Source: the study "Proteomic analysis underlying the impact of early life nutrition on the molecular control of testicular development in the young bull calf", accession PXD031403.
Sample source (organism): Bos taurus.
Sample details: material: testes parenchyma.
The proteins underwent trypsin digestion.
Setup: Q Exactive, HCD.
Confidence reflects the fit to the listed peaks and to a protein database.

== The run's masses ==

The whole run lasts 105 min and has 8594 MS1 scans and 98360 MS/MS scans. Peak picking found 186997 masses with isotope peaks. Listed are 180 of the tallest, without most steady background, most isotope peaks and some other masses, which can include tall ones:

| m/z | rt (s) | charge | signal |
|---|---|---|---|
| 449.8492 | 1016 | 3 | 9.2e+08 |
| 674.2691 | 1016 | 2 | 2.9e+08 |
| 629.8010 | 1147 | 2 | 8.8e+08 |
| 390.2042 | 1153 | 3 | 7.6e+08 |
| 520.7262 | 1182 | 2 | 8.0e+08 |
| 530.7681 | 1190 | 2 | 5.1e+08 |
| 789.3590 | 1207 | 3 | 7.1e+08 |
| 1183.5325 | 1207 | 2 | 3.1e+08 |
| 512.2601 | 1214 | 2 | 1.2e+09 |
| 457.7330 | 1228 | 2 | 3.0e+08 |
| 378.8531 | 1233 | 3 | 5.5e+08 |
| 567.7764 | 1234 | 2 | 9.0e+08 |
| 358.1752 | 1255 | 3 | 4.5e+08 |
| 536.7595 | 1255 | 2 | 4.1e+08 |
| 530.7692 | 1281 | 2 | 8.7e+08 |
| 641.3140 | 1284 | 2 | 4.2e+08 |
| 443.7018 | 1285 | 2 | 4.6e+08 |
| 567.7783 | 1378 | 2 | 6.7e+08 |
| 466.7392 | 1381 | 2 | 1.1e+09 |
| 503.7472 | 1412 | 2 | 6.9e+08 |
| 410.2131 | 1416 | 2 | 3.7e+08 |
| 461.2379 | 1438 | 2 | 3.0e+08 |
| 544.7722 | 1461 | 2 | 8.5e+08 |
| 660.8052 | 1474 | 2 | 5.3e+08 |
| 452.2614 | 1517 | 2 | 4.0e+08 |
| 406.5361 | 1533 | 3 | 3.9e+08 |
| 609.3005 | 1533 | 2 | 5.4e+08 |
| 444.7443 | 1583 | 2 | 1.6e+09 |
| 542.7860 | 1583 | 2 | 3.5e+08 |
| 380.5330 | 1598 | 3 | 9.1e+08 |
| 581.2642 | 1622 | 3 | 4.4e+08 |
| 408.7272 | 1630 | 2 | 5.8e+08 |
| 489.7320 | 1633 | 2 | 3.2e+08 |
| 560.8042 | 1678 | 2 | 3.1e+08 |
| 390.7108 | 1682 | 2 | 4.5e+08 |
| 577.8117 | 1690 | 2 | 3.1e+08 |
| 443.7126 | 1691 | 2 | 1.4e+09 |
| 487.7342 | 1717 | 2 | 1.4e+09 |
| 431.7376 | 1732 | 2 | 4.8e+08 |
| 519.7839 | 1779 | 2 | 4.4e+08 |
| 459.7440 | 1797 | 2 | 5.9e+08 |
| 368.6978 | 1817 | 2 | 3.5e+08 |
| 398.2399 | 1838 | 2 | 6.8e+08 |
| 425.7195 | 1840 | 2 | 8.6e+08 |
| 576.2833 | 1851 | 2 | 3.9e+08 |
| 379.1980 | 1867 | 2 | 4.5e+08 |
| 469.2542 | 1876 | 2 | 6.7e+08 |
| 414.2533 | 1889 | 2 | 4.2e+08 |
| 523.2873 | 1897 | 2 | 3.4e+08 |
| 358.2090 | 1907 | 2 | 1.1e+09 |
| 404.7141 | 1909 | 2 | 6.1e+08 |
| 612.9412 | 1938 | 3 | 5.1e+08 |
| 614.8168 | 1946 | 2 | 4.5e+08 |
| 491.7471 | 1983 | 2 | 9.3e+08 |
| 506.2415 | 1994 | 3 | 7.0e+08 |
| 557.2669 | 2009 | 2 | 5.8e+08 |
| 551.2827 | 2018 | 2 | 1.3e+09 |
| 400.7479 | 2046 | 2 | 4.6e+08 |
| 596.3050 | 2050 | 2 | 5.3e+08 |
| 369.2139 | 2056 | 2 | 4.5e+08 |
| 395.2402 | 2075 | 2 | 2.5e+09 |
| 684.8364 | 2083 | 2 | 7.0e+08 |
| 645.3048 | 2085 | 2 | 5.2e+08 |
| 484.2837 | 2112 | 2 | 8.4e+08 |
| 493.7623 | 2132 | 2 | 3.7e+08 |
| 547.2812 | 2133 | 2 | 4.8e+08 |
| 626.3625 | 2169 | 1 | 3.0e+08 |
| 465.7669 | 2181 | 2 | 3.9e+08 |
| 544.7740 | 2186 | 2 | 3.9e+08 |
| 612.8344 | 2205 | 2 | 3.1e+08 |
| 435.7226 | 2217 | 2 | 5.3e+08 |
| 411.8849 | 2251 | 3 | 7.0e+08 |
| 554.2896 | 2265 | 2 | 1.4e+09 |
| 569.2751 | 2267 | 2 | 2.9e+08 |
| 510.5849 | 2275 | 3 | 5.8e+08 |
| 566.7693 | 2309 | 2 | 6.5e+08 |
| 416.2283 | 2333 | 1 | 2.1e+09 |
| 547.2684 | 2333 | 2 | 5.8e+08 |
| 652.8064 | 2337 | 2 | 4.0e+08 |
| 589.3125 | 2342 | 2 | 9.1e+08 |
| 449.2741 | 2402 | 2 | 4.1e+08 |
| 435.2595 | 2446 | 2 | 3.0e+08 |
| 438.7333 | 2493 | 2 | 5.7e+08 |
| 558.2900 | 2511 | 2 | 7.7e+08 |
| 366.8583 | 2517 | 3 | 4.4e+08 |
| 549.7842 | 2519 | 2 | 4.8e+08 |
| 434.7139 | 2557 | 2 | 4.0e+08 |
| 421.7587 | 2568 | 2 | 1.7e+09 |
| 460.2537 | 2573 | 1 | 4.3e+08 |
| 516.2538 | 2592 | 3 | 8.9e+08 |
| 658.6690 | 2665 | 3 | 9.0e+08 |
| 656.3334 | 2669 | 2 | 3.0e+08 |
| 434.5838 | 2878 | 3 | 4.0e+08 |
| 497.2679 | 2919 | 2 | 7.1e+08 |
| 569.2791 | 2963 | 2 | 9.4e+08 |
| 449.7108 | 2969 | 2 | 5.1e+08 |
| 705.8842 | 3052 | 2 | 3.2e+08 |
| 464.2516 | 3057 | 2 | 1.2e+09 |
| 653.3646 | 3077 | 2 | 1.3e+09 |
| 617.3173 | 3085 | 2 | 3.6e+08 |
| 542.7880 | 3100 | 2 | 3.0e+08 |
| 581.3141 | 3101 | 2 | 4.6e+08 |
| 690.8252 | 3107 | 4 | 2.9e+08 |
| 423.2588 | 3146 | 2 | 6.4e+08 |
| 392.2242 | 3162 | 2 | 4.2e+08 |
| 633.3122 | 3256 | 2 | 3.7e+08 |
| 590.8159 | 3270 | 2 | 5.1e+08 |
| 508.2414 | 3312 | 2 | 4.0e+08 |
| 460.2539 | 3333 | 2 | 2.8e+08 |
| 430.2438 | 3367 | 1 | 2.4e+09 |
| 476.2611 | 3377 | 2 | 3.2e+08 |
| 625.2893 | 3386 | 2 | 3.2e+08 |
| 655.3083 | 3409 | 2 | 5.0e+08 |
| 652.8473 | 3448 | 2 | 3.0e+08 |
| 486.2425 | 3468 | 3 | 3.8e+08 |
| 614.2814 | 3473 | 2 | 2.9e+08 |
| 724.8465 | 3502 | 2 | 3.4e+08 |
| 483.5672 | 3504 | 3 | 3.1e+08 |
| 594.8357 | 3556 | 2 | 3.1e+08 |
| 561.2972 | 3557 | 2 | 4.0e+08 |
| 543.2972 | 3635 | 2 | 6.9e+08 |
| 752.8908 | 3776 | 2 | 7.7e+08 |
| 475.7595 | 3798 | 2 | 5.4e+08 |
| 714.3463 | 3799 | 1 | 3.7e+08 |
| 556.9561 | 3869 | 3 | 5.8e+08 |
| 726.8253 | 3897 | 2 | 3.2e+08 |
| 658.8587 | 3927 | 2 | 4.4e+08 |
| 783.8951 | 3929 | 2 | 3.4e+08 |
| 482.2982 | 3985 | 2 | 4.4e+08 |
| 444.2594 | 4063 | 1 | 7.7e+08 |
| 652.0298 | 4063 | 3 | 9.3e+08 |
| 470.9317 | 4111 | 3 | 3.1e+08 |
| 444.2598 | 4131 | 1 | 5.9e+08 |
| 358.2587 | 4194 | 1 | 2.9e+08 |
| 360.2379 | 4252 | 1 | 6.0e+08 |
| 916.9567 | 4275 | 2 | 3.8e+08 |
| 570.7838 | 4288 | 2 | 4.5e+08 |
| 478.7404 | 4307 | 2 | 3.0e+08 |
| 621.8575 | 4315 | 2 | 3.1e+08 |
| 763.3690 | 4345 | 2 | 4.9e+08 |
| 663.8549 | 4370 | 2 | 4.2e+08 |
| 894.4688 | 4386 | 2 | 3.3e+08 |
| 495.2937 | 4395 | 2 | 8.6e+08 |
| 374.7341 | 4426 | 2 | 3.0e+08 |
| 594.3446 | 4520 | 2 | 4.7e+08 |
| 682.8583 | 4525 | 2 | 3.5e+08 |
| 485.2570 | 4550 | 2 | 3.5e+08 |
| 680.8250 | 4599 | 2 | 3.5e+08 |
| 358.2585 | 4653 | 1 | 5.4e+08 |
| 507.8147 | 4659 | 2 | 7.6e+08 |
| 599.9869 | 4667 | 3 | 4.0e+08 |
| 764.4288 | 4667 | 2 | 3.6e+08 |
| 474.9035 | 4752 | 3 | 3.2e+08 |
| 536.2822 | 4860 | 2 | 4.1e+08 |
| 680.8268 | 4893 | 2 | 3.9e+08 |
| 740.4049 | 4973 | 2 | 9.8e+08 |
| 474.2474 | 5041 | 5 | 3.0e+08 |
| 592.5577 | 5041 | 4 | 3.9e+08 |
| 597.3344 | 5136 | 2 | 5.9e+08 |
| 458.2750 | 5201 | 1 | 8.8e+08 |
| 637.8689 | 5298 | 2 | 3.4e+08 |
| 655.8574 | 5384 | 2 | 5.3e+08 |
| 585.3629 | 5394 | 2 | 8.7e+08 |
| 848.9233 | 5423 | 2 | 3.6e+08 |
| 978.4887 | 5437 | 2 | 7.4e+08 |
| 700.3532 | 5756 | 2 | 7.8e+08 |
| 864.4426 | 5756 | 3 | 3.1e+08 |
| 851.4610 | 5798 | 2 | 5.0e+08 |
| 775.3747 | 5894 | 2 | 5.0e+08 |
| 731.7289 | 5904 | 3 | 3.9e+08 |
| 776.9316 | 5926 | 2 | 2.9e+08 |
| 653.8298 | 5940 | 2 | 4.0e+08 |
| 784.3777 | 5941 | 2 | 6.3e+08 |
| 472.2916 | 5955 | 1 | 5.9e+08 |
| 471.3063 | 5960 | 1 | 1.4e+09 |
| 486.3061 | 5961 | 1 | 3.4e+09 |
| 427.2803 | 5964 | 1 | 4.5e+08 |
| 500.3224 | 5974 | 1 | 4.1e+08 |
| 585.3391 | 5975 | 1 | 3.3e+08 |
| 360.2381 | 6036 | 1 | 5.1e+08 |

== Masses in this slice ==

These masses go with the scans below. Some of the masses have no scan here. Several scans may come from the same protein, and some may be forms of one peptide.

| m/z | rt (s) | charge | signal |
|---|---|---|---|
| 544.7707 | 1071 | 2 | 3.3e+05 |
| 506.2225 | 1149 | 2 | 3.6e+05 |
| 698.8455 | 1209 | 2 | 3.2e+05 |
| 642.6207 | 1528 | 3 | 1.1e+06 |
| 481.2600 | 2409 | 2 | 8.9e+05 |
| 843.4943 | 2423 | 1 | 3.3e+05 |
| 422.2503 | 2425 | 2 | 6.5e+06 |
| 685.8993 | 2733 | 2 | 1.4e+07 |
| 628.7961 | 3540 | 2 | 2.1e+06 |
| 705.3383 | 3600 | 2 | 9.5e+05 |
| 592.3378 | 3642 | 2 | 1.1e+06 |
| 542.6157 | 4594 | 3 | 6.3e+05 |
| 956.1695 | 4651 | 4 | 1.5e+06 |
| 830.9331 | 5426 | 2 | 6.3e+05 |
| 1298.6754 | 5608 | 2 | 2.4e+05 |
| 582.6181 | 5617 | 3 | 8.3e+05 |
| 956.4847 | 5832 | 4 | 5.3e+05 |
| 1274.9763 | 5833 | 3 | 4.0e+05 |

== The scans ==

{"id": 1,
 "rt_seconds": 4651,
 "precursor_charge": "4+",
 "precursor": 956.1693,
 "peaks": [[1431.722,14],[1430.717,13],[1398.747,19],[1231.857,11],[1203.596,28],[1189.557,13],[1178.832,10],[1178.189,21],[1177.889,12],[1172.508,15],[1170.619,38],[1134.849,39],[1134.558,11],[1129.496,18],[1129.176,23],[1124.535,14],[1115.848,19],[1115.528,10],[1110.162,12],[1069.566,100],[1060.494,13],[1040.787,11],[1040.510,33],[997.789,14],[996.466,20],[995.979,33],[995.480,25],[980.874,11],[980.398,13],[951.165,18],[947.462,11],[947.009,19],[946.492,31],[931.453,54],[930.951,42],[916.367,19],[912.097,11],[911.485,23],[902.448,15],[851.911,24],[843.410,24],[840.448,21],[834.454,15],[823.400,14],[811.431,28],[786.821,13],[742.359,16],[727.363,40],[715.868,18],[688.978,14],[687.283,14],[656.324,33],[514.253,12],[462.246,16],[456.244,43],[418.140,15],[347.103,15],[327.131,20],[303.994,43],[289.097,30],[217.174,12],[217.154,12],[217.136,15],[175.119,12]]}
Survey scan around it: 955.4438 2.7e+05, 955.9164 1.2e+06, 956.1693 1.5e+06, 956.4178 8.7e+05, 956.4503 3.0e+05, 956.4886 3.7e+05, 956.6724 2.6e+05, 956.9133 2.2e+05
Fragment assignments:
175.12,y1 +R
462.25,y3 +WT
656.32,y5 +GH
727.36,y6 +A
840.45,y7 +I
911.49,y8 +A
456.24,y8++
1040.51,y9 +E
1203.60,y10 +Y
1430.72,y13 +GGL
715.87,y13++
823.40,y15++ +SQ
851.91,y16++ +G
902.45,y17++ +T
930.95,y18++ +G
995.48,y19++ +E
1124.54,y21++ +EE
1115.85,y30+++
1134.85,y31+++ +G
289.10,b3 +AGC(+57.02)
418.14,b4 +E
786.82,b14++
980.40,b17++ +EEE
843.41,y16-NH3++
1115.53,y21-H2O++
951.17,precursor-H2O++++
347.10,internal-GC(+57.02)E
931.45,y18++ M+1
995.98,y19++ M+1
1431.72,y13 M+1
Proposed sequence: AGC(+57.02)EGPEEQEREAEEEEGTGSQGGLYEAIAGHWTR at M+2
Estimated probability: 98%
Protein: procollagen-proline 3-dioxygenase (P3H3, A0AAA9T1J2)

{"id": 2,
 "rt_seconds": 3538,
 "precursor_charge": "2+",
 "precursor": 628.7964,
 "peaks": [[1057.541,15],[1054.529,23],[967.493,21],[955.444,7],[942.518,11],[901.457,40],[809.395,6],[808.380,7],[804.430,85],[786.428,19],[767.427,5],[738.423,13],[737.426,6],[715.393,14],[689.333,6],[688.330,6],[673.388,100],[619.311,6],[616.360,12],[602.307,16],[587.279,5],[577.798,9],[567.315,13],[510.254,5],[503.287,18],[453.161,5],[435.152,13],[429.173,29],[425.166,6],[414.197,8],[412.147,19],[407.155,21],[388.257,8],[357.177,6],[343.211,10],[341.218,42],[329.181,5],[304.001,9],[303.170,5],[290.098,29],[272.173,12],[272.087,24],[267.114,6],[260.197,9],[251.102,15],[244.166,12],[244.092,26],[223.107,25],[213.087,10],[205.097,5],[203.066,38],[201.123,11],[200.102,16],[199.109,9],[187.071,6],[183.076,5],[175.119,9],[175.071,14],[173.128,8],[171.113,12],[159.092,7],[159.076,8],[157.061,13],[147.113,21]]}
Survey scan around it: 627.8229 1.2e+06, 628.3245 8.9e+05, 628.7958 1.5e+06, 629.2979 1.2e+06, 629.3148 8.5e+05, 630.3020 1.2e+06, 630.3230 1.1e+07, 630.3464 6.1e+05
Fragment assignments:
147.11,y1 +K
260.20,y2 +I
388.26,y3 +Q
503.29,y4 +D
616.36,y5 +L
673.39,y6 +G
804.43,y7 +M
967.49,y8 +Y
1054.53,y9 +S
203.07,b2 +SD
290.10,b3 +S
453.16,b4 +Y
786.43,y7-H2O
272.09,b3-H2O
435.15,b4-H2O
175.07,a2
425.17,a4
171.11,internal-GL
223.11,internal-SY-CO
244.09,internal-DQ
251.10,internal-SY
357.18,internal-LDQ
414.20,internal-GLDQ
Proposed sequence: SDSYMGLDQIK
Estimated probability: 99%
Protein: Translocation protein SEC63 homolog (SEC63, A0AAA9TG38)

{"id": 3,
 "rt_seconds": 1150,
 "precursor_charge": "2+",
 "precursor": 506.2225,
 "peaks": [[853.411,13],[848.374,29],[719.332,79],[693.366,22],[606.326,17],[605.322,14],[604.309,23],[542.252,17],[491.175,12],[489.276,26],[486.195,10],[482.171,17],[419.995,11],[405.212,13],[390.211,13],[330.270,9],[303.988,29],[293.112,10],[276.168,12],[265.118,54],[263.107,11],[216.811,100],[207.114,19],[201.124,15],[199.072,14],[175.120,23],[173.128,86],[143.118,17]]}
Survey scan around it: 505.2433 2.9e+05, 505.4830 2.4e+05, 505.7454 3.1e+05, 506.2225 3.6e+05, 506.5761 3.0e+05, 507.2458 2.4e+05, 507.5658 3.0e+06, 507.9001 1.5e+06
Fragment assignments:
175.12,y1 +R
390.21,y3 +TN
489.28,y4 +V
604.31,y5 +D
719.33,y6 +D
848.37,y7 +E
293.11,b2 +YE
265.12,a2
Proposed sequence: YEDDVTNR
Estimated probability: 99%
Protein: Vacuolar protein sorting 13 homolog A (VPS13A, F1MM35)

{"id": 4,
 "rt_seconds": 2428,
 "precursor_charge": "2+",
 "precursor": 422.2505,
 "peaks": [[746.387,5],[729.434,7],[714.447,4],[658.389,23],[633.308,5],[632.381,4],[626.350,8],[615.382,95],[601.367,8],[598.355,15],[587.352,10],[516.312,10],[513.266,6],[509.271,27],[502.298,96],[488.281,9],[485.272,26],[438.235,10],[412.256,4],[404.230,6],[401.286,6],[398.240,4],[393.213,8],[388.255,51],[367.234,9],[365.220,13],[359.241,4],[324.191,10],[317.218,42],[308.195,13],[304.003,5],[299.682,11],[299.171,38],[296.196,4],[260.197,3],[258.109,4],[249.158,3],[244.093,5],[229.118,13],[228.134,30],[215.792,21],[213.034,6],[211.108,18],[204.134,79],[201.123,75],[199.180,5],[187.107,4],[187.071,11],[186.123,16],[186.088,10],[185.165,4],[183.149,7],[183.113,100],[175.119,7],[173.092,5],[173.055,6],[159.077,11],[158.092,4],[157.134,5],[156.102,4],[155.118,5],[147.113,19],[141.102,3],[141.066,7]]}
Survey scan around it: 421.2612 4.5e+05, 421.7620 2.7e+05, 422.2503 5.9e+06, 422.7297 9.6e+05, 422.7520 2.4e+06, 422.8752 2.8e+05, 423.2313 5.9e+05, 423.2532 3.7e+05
Fragment assignments:
147.11,y1 +K
204.13,y2 +G
317.22,y3 +L
388.26,y4 +A
502.30,y5 +N
615.38,y6 +L
308.20,y6++
714.45,y7 +V
229.12,b2 +EV
186.12,y2-H2O
187.11,y2-NH3
485.27,y5-NH3
598.36,y6-NH3
299.68,y6-NH3++
211.11,b2-H2O
324.19,b3-H2O
438.24,b4-H2O
509.27,b5-H2O
201.12,a2
158.09,internal-NA-CO
186.09,internal-NA
228.13,internal-LN
299.17,internal-LNA
398.24,internal-VLNA
412.26,internal-LNAL
Proposed sequence: EVLNALGK
Estimated probability: 99%
Protein: Amine oxidase [flavin-containing] A (MAOA, P21398)

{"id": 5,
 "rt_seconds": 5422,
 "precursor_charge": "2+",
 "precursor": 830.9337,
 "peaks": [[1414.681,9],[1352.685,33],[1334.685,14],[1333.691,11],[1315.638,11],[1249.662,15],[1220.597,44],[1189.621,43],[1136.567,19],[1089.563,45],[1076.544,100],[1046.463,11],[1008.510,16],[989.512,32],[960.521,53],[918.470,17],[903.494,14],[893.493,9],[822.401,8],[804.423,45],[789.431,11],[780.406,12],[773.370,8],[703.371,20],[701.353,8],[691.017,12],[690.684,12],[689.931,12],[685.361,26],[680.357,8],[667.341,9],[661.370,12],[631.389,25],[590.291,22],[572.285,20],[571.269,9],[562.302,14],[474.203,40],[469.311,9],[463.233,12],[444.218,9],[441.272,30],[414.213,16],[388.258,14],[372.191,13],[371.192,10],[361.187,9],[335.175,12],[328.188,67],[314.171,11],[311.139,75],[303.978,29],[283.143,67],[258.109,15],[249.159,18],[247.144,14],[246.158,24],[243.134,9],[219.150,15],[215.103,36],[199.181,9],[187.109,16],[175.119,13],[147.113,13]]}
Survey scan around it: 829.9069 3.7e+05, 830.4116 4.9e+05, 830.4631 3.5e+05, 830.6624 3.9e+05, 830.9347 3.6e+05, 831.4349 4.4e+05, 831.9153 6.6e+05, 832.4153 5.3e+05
Fragment assignments:
175.12,y1 +R
246.16,y2 +A
361.19,y3 +D
590.29,y5 +TQ
703.37,y6 +L
804.42,y7 +T
903.49,y8 +V
960.52,y9 +G
1089.56,y10 +E
1220.60,y11 +M
1333.69,y12 +L
667.34,y12++
215.10,b2 +DV
328.19,b3 +L
441.27,b4 +L
701.35,b6 +ME
572.29,y5-H2O
685.36,y6-H2O
187.11,a2
1334.69,y12 M+1
Proposed sequence: DVLLMEGVTLTQDAR
Estimated probability: 99%
Protein: procollagen-proline 3-dioxygenase (P3H3, A0AAA9T1J2)
Probably co-isolated: YFYISAEQVVQGMK (2+, m/z 831.91): y1 147.11, b2 311.14, y3 335.18, y4 463.23, b3 474.20, y5 562.30, y6 661.37, y7 789.43, y8 918.47, y9 989.51, y10 1076.54, y11 1189.62, y12 1352.69

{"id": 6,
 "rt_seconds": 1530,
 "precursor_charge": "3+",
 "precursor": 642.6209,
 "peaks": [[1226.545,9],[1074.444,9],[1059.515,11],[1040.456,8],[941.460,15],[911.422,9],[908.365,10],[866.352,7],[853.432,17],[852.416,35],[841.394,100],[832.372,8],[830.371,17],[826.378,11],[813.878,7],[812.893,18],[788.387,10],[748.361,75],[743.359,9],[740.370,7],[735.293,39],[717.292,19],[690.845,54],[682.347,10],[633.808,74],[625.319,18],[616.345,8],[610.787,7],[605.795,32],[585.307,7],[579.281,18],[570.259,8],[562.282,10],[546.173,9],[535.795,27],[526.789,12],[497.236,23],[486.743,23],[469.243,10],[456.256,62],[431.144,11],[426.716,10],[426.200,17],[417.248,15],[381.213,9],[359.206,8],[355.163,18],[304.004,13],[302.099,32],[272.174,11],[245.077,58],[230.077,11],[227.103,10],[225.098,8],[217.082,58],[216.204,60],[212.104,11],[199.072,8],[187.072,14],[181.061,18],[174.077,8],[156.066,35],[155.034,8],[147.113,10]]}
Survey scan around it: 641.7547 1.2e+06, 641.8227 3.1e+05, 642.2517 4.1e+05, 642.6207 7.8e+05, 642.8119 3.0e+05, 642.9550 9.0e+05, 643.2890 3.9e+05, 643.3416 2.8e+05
Fragment assignments:
359.21,y3 +PSR
456.26,y4 +P
585.31,y5 +E
682.35,y6 +P
852.42,y8 +P(+15.99)G
426.72,y8++
562.28,y10++ +RD
605.80,y11++ +S
690.85,y13++ +VA
748.36,y14++ +D
812.89,y15++ +E
841.39,y16++ +G
245.08,b2 +DE
302.10,b3 +G
431.14,b4 +E
546.17,b5 +D
1074.44,b10
832.37,y16-H2O++
217.08,a2
187.07,internal-EG
227.10,internal-PE
Proposed sequence: DEGEDVASRDP(+15.99)GPEPPSR
Estimated probability: 70%
Protein: procollagen-proline 3-dioxygenase (P3H3, A0AAA9T1J2), if the peptide is right

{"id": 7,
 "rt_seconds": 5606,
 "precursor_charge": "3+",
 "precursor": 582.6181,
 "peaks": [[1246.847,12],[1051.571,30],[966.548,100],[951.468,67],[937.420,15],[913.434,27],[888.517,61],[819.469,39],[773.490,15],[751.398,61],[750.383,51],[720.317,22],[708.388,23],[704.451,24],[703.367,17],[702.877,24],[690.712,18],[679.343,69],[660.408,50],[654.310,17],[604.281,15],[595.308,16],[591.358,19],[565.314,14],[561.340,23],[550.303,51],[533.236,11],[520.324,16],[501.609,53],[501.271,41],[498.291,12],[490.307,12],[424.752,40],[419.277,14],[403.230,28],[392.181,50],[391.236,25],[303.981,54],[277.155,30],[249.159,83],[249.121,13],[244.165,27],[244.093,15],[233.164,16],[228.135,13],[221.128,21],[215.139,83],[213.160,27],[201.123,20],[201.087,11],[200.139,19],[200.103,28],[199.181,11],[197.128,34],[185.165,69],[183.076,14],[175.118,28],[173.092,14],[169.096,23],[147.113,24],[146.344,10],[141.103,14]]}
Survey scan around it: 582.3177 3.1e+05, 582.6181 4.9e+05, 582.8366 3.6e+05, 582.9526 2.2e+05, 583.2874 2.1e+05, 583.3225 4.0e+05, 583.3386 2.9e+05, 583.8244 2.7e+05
Fragment assignments:
175.12,y1 +R
403.23,y3 +VE
550.30,y4 +F
679.34,y5 +E
750.38,y6 +A
913.43,y7 +Y
249.12,b2 +TF
720.32,b6
221.13,a2
Proposed sequence: TFVQEDIYAEFVER
Estimated probability: 99%
Protein: Aldehyde dehydrogenase, mitochondrial (ALDH2, P20000)
Probably co-isolated: LYDIVAVFPK (2+, m/z 582.84): y1 147.11, y2 244.17, b2 277.16, y3 391.24, b3 392.18, y5 561.34, y6 660.41, y7 773.49, y8 888.52

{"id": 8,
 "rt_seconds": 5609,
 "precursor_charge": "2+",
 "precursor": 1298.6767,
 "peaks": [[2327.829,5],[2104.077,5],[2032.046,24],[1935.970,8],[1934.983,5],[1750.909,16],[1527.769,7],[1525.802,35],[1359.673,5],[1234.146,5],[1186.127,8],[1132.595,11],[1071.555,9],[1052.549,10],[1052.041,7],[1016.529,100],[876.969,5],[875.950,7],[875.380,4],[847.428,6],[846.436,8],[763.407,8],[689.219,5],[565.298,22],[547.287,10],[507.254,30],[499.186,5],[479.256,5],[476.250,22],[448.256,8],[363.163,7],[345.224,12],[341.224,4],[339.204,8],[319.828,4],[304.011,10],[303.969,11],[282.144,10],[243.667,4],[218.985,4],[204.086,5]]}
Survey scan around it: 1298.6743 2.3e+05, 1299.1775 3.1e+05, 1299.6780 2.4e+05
Fragment assignments:
345.22,y3 +GLR
1132.60,y10
1525.80,y14
763.41,y14++
1750.91,y17 +PGA
875.95,y17++
1934.98,y19 +PS
2032.05,y20 +P
1016.53,y20++
1052.04,y21++ +A
1234.15,y25++
565.30,b6
846.44,b9 +PPS
1071.56,b12 +PGA
363.16,b4-H2O
476.25,b5-H2O
547.29,b6-H2O
282.14,internal-PPS
339.20,internal-PGLA
507.25,internal-PPSPGA
1052.55,y21++ M+1
Proposed sequence: EPPGLAPPSPGAPPQAPDLLYADGLR
Estimated probability: 90%
Protein: procollagen-proline 3-dioxygenase (P3H3, A0AAA9T1J2)

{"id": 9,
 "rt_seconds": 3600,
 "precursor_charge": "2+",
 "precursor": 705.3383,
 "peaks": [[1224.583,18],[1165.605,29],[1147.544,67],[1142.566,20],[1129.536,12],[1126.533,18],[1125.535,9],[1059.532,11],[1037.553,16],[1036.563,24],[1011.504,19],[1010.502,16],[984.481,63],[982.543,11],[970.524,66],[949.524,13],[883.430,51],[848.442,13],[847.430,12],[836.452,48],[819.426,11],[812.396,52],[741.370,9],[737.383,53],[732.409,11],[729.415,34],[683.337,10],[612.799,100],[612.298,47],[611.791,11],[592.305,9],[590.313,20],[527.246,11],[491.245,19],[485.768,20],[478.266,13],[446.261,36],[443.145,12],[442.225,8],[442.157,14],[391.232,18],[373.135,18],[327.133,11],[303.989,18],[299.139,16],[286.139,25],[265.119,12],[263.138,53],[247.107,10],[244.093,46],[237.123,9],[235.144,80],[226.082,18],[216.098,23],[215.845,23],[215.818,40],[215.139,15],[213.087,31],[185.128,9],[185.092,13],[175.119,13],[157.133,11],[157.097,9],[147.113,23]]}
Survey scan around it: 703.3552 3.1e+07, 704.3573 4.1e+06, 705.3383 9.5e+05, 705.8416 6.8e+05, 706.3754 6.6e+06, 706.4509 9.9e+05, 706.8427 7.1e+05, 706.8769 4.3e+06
Fragment assignments:
147.11,y1 +K
391.23,y3 +PF
478.27,y4 +S
592.31,y5 +N
812.40,y7 +GY
883.43,y8 +A
442.23,y8++
984.48,y9 +T
1147.54,y10 +Y
263.14,b2 +VY
527.25,b4 +YT
1129.54,y10-H2O
235.14,a2
Proposed sequence: VYYTAGYNSPFK
Estimated probability: 99%
Protein: Heme-binding protein 2 (HEBP2, E1BFP1)

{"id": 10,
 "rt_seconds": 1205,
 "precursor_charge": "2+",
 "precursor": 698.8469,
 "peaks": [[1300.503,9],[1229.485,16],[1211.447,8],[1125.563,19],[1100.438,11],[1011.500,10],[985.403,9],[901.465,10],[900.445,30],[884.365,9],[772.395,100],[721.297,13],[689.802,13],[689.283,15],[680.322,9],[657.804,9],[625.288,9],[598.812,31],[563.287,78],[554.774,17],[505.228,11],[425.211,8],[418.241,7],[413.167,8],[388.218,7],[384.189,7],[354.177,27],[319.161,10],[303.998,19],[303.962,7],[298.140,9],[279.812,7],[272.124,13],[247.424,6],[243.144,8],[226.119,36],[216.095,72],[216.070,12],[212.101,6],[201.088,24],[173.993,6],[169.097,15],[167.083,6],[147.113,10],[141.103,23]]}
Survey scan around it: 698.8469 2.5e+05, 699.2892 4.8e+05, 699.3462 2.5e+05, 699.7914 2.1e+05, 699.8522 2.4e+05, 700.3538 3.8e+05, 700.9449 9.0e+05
Fragment assignments:
418.24,y4
772.40,y7 +PQE
900.45,y8 +Q
1125.56,y10 +PQ
563.29,y10++
598.81,y11++ +A
201.09,b2 +AE
272.12,b3 +A
625.29,b6 +PQQ
554.77,y10-NH3++
141.10,internal-AP-CO
169.10,internal-AP
226.12,internal-PQ
298.14,internal-EAP
354.18,internal-PQQ
425.21,internal-APQQ
Proposed sequence: AEAPQQPQEAATR
Estimated probability: 90%
Protein: EH domain binding protein 1 like 1 (EHBP1L1, E1BL45)

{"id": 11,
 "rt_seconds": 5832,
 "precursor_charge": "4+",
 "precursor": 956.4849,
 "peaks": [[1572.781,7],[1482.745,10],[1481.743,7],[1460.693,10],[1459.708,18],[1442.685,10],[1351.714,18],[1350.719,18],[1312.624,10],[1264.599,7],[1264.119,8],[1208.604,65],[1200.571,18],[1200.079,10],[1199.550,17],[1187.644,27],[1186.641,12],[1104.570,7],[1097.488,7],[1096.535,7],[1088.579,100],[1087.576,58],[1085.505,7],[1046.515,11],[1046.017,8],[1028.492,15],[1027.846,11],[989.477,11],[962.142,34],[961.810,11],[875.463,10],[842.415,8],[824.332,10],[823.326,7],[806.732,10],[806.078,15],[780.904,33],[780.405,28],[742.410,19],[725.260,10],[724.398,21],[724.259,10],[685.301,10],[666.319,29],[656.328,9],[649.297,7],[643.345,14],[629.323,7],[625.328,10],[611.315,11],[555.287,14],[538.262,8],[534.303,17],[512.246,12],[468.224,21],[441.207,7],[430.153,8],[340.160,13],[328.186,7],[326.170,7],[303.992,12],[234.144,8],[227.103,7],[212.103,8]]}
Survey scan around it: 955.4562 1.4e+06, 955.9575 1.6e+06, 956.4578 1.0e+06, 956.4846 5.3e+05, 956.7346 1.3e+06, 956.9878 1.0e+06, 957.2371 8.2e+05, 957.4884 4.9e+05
Fragment assignments:
234.14,y2 +SK
656.33,y6
842.42,y7 +W
1085.51,y9 +NE
1199.55,y10 +N
1312.62,y11 +I
1459.71,y12 +F
1572.78,y13 +I
989.48,y16++ +YNQ
1046.02,y17++ +L
1208.60,y20++ +PEV
806.08,y20+++
961.81,y24+++
1027.85,y26+++ +PT
643.35,b7
742.41,b8 +V
1442.69,y12-NH3
1200.08,y20-NH3++
1264.12,y21-NH3++
555.29,b6-NH3
625.33,b7-H2O
724.40,b8-H2O
326.17,internal-PEV
340.16,internal-PNQ
441.21,internal-TPNQ
468.22,internal-PNQQ
538.26,internal-PTPNQ
666.32,internal-PTPNQQ
962.14,y24+++ M+1
1046.52,y17++ M+1
1200.57,y20-NH3++ M+1
Proposed sequence: LSAATQAVPTPNQQPEVLYNQIFINNEWHDAVSK
Estimated probability: 90%
Protein: Aldehyde dehydrogenase, mitochondrial (ALDH2, P20000)

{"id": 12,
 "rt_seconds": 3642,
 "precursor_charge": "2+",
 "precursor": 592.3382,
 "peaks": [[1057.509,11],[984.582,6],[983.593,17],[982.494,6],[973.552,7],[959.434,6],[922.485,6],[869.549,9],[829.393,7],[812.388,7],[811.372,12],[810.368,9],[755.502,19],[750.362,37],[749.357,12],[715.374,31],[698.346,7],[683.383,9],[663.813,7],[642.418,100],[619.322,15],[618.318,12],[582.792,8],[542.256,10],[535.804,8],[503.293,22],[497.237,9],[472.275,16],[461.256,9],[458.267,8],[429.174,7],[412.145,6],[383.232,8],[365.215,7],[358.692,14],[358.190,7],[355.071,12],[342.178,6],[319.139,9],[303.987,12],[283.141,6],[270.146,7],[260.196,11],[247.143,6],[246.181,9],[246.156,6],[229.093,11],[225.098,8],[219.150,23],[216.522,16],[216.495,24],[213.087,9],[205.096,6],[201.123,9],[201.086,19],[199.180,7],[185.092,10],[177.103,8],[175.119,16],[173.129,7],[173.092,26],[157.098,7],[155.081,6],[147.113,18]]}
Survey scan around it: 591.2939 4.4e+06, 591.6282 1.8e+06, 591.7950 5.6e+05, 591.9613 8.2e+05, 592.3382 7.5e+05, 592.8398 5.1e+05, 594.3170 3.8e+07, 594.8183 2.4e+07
Fragment assignments:
147.11,y1 +K
260.20,y2 +L
642.42,y6
755.50,y7 +L
869.55,y8 +N
983.59,y9 +N
201.09,b2 +AE
429.17,b4 +NN
542.26,b5 +L
412.15,b4-NH3
173.09,a2
270.15,internal-PAT
342.18,internal-NNL
383.23,internal-LPAT
Proposed sequence: AENNLPATILK
Estimated probability: 99%
Protein: Vacuolar protein sorting 13 homolog A (VPS13A, F1MM35)

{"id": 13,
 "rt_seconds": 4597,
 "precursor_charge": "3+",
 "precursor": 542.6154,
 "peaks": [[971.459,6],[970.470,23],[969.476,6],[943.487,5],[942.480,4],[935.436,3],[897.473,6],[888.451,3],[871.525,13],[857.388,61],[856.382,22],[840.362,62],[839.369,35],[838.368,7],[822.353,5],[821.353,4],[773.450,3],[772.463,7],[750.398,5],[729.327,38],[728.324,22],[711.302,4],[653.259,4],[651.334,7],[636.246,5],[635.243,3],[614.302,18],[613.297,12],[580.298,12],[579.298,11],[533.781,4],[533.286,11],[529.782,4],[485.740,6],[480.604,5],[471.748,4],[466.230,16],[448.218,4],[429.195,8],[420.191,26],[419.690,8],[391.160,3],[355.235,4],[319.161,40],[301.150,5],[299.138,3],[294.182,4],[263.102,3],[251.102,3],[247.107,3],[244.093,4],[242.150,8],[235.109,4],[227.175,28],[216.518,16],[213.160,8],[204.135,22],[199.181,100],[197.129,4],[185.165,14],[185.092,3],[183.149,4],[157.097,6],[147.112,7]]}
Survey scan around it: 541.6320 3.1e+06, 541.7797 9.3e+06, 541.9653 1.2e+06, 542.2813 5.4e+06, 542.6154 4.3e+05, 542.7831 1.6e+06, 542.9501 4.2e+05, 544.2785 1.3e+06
Fragment assignments:
147.11,y1 +K
294.18,y2 +F
888.45,y8
529.78,y10++ +AV
242.15,b2 +QL
614.30,b11-H2O++
Proposed sequence: QLYYAVEHLGASFK
Estimated probability: 90%
Protein: procollagen-proline 3-dioxygenase (P3H3, A0AAA9T1J2)

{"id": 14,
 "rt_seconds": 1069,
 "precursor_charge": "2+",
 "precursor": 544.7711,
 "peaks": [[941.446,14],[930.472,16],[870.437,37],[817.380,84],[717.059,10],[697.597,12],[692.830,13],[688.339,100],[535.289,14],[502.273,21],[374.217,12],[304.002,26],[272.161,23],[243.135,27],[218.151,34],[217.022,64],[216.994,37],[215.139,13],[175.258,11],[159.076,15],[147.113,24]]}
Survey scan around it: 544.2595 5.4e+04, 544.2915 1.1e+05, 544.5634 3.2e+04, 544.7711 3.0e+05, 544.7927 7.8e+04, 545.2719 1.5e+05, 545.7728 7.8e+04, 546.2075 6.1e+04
Fragment assignments:
374.22,y3 +AQR
502.27,y4 +Q
688.34,y6 +GE
817.38,y7 +E
930.47,y8 +I
159.08,b2 +SA
272.16,b3 +I
215.14,internal-IE-CO
243.14,internal-IE
Proposed sequence: SAIEGEQAQR
Estimated probability: 99%
Protein: procollagen-proline 3-dioxygenase (P3H3, A0AAA9T1J2)

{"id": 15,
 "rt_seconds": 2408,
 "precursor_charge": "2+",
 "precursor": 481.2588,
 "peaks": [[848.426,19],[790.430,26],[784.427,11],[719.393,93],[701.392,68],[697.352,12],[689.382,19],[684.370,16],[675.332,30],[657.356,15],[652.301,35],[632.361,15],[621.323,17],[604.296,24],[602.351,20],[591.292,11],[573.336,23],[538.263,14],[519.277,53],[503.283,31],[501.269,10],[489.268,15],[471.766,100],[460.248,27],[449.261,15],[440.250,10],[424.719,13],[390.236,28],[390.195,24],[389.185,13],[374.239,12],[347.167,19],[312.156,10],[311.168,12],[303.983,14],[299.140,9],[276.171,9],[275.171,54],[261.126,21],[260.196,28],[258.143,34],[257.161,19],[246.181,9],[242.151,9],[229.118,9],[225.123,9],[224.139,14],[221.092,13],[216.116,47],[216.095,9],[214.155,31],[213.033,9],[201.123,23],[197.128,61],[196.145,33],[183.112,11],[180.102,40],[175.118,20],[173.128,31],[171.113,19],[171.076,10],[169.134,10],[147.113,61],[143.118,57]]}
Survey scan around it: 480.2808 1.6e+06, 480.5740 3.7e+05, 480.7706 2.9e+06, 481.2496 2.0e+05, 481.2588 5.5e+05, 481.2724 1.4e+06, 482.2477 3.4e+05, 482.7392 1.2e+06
Fragment assignments:
175.12,y1 +R
347.17,y3 +GD
460.25,y4 +L
573.34,y5 +L
701.39,y6 +Q
848.43,y7 +M(+15.99)
424.72,y7++
261.13,b2 +IM(+15.99)
389.19,b3 +Q
684.37,y6-NH3
784.43,y7-CH4SO
197.13,b2-CH4SO
449.26,precursor-CH4SO++
Proposed sequence: IM(+15.99)QLLGDR
Estimated probability: 99%
Protein: Amine oxidase [flavin-containing] A (MAOA, P21398)
Probably co-isolated: QISLEGSVK (2+, m/z 480.77): y1 147.11, b2 242.15, y2 246.18, y4 390.24, y5 519.28, y6 632.36, y7 719.39

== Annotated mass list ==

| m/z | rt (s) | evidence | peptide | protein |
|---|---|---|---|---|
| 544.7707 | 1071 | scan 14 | SAIEGEQAQR | P3H3 |
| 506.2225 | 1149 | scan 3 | YEDDVTNR | VPS13A |
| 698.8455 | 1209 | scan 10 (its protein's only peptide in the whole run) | AEAPQQPQEAATR | EHBP1L1 (rests on one peptide) |
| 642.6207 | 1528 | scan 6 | DEGEDVASRDP(+15.99)GPEPPSR (uncertain) | P3H3, if the peptide is right |
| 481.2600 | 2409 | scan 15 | IM(+15.99)QLLGDR | MAOA |
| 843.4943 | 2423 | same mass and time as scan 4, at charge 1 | EVLNALGK | MAOA |
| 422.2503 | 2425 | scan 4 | EVLNALGK | MAOA |
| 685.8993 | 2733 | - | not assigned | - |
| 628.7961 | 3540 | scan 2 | SDSYMGLDQIK | SEC63 |
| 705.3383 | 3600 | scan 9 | VYYTAGYNSPFK | HEBP2 |
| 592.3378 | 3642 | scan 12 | AENNLPATILK | VPS13A |
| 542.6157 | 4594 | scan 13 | QLYYAVEHLGASFK | P3H3 |
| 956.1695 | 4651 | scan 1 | AGC(+57.02)EGPEEQEREAEEEEGTGSQGGLYEAIAGHWTR at M+2 | P3H3 |
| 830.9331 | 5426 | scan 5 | DVLLMEGVTLTQDAR | P3H3 |
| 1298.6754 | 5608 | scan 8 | EPPGLAPPSPGAPPQAPDLLYADGLR | P3H3 |
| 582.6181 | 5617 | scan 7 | TFVQEDIYAEFVER | ALDH2 |
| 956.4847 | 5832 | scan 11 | LSAATQAVPTPNQQPEVLYNQIFINNEWHDAVSK | ALDH2 |
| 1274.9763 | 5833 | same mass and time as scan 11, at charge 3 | LSAATQAVPTPNQQPEVLYNQIFINNEWHDAVSK | ALDH2 |

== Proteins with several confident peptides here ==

- Scans 1, 5, 8, 13 and 14: 5 peptides of procollagen-proline 3-dioxygenase (P3H3, A0AAA9T1J2). These scans cover residues 21-46, 247-281, 381-394, 437-451 and 559-568 of its 751 residues. Scan 6 may belong here too.
- Scans 3 and 12: 2 peptides of Vacuolar protein sorting 13 homolog A (VPS13A, F1MM35). These scans cover residues 162-169 and 967-977 of its 3173 residues.
- Scans 4 and 15: 2 peptides of Amine oxidase [flavin-containing] A (MAOA, P21398). These scans cover residues 230-237 and 458-465 of its 527 residues.
- Scans 7 and 11: 2 peptides of Aldehyde dehydrogenase, mitochondrial (ALDH2, P20000). These scans cover residues 21-54 and 328-341 of its 520 residues.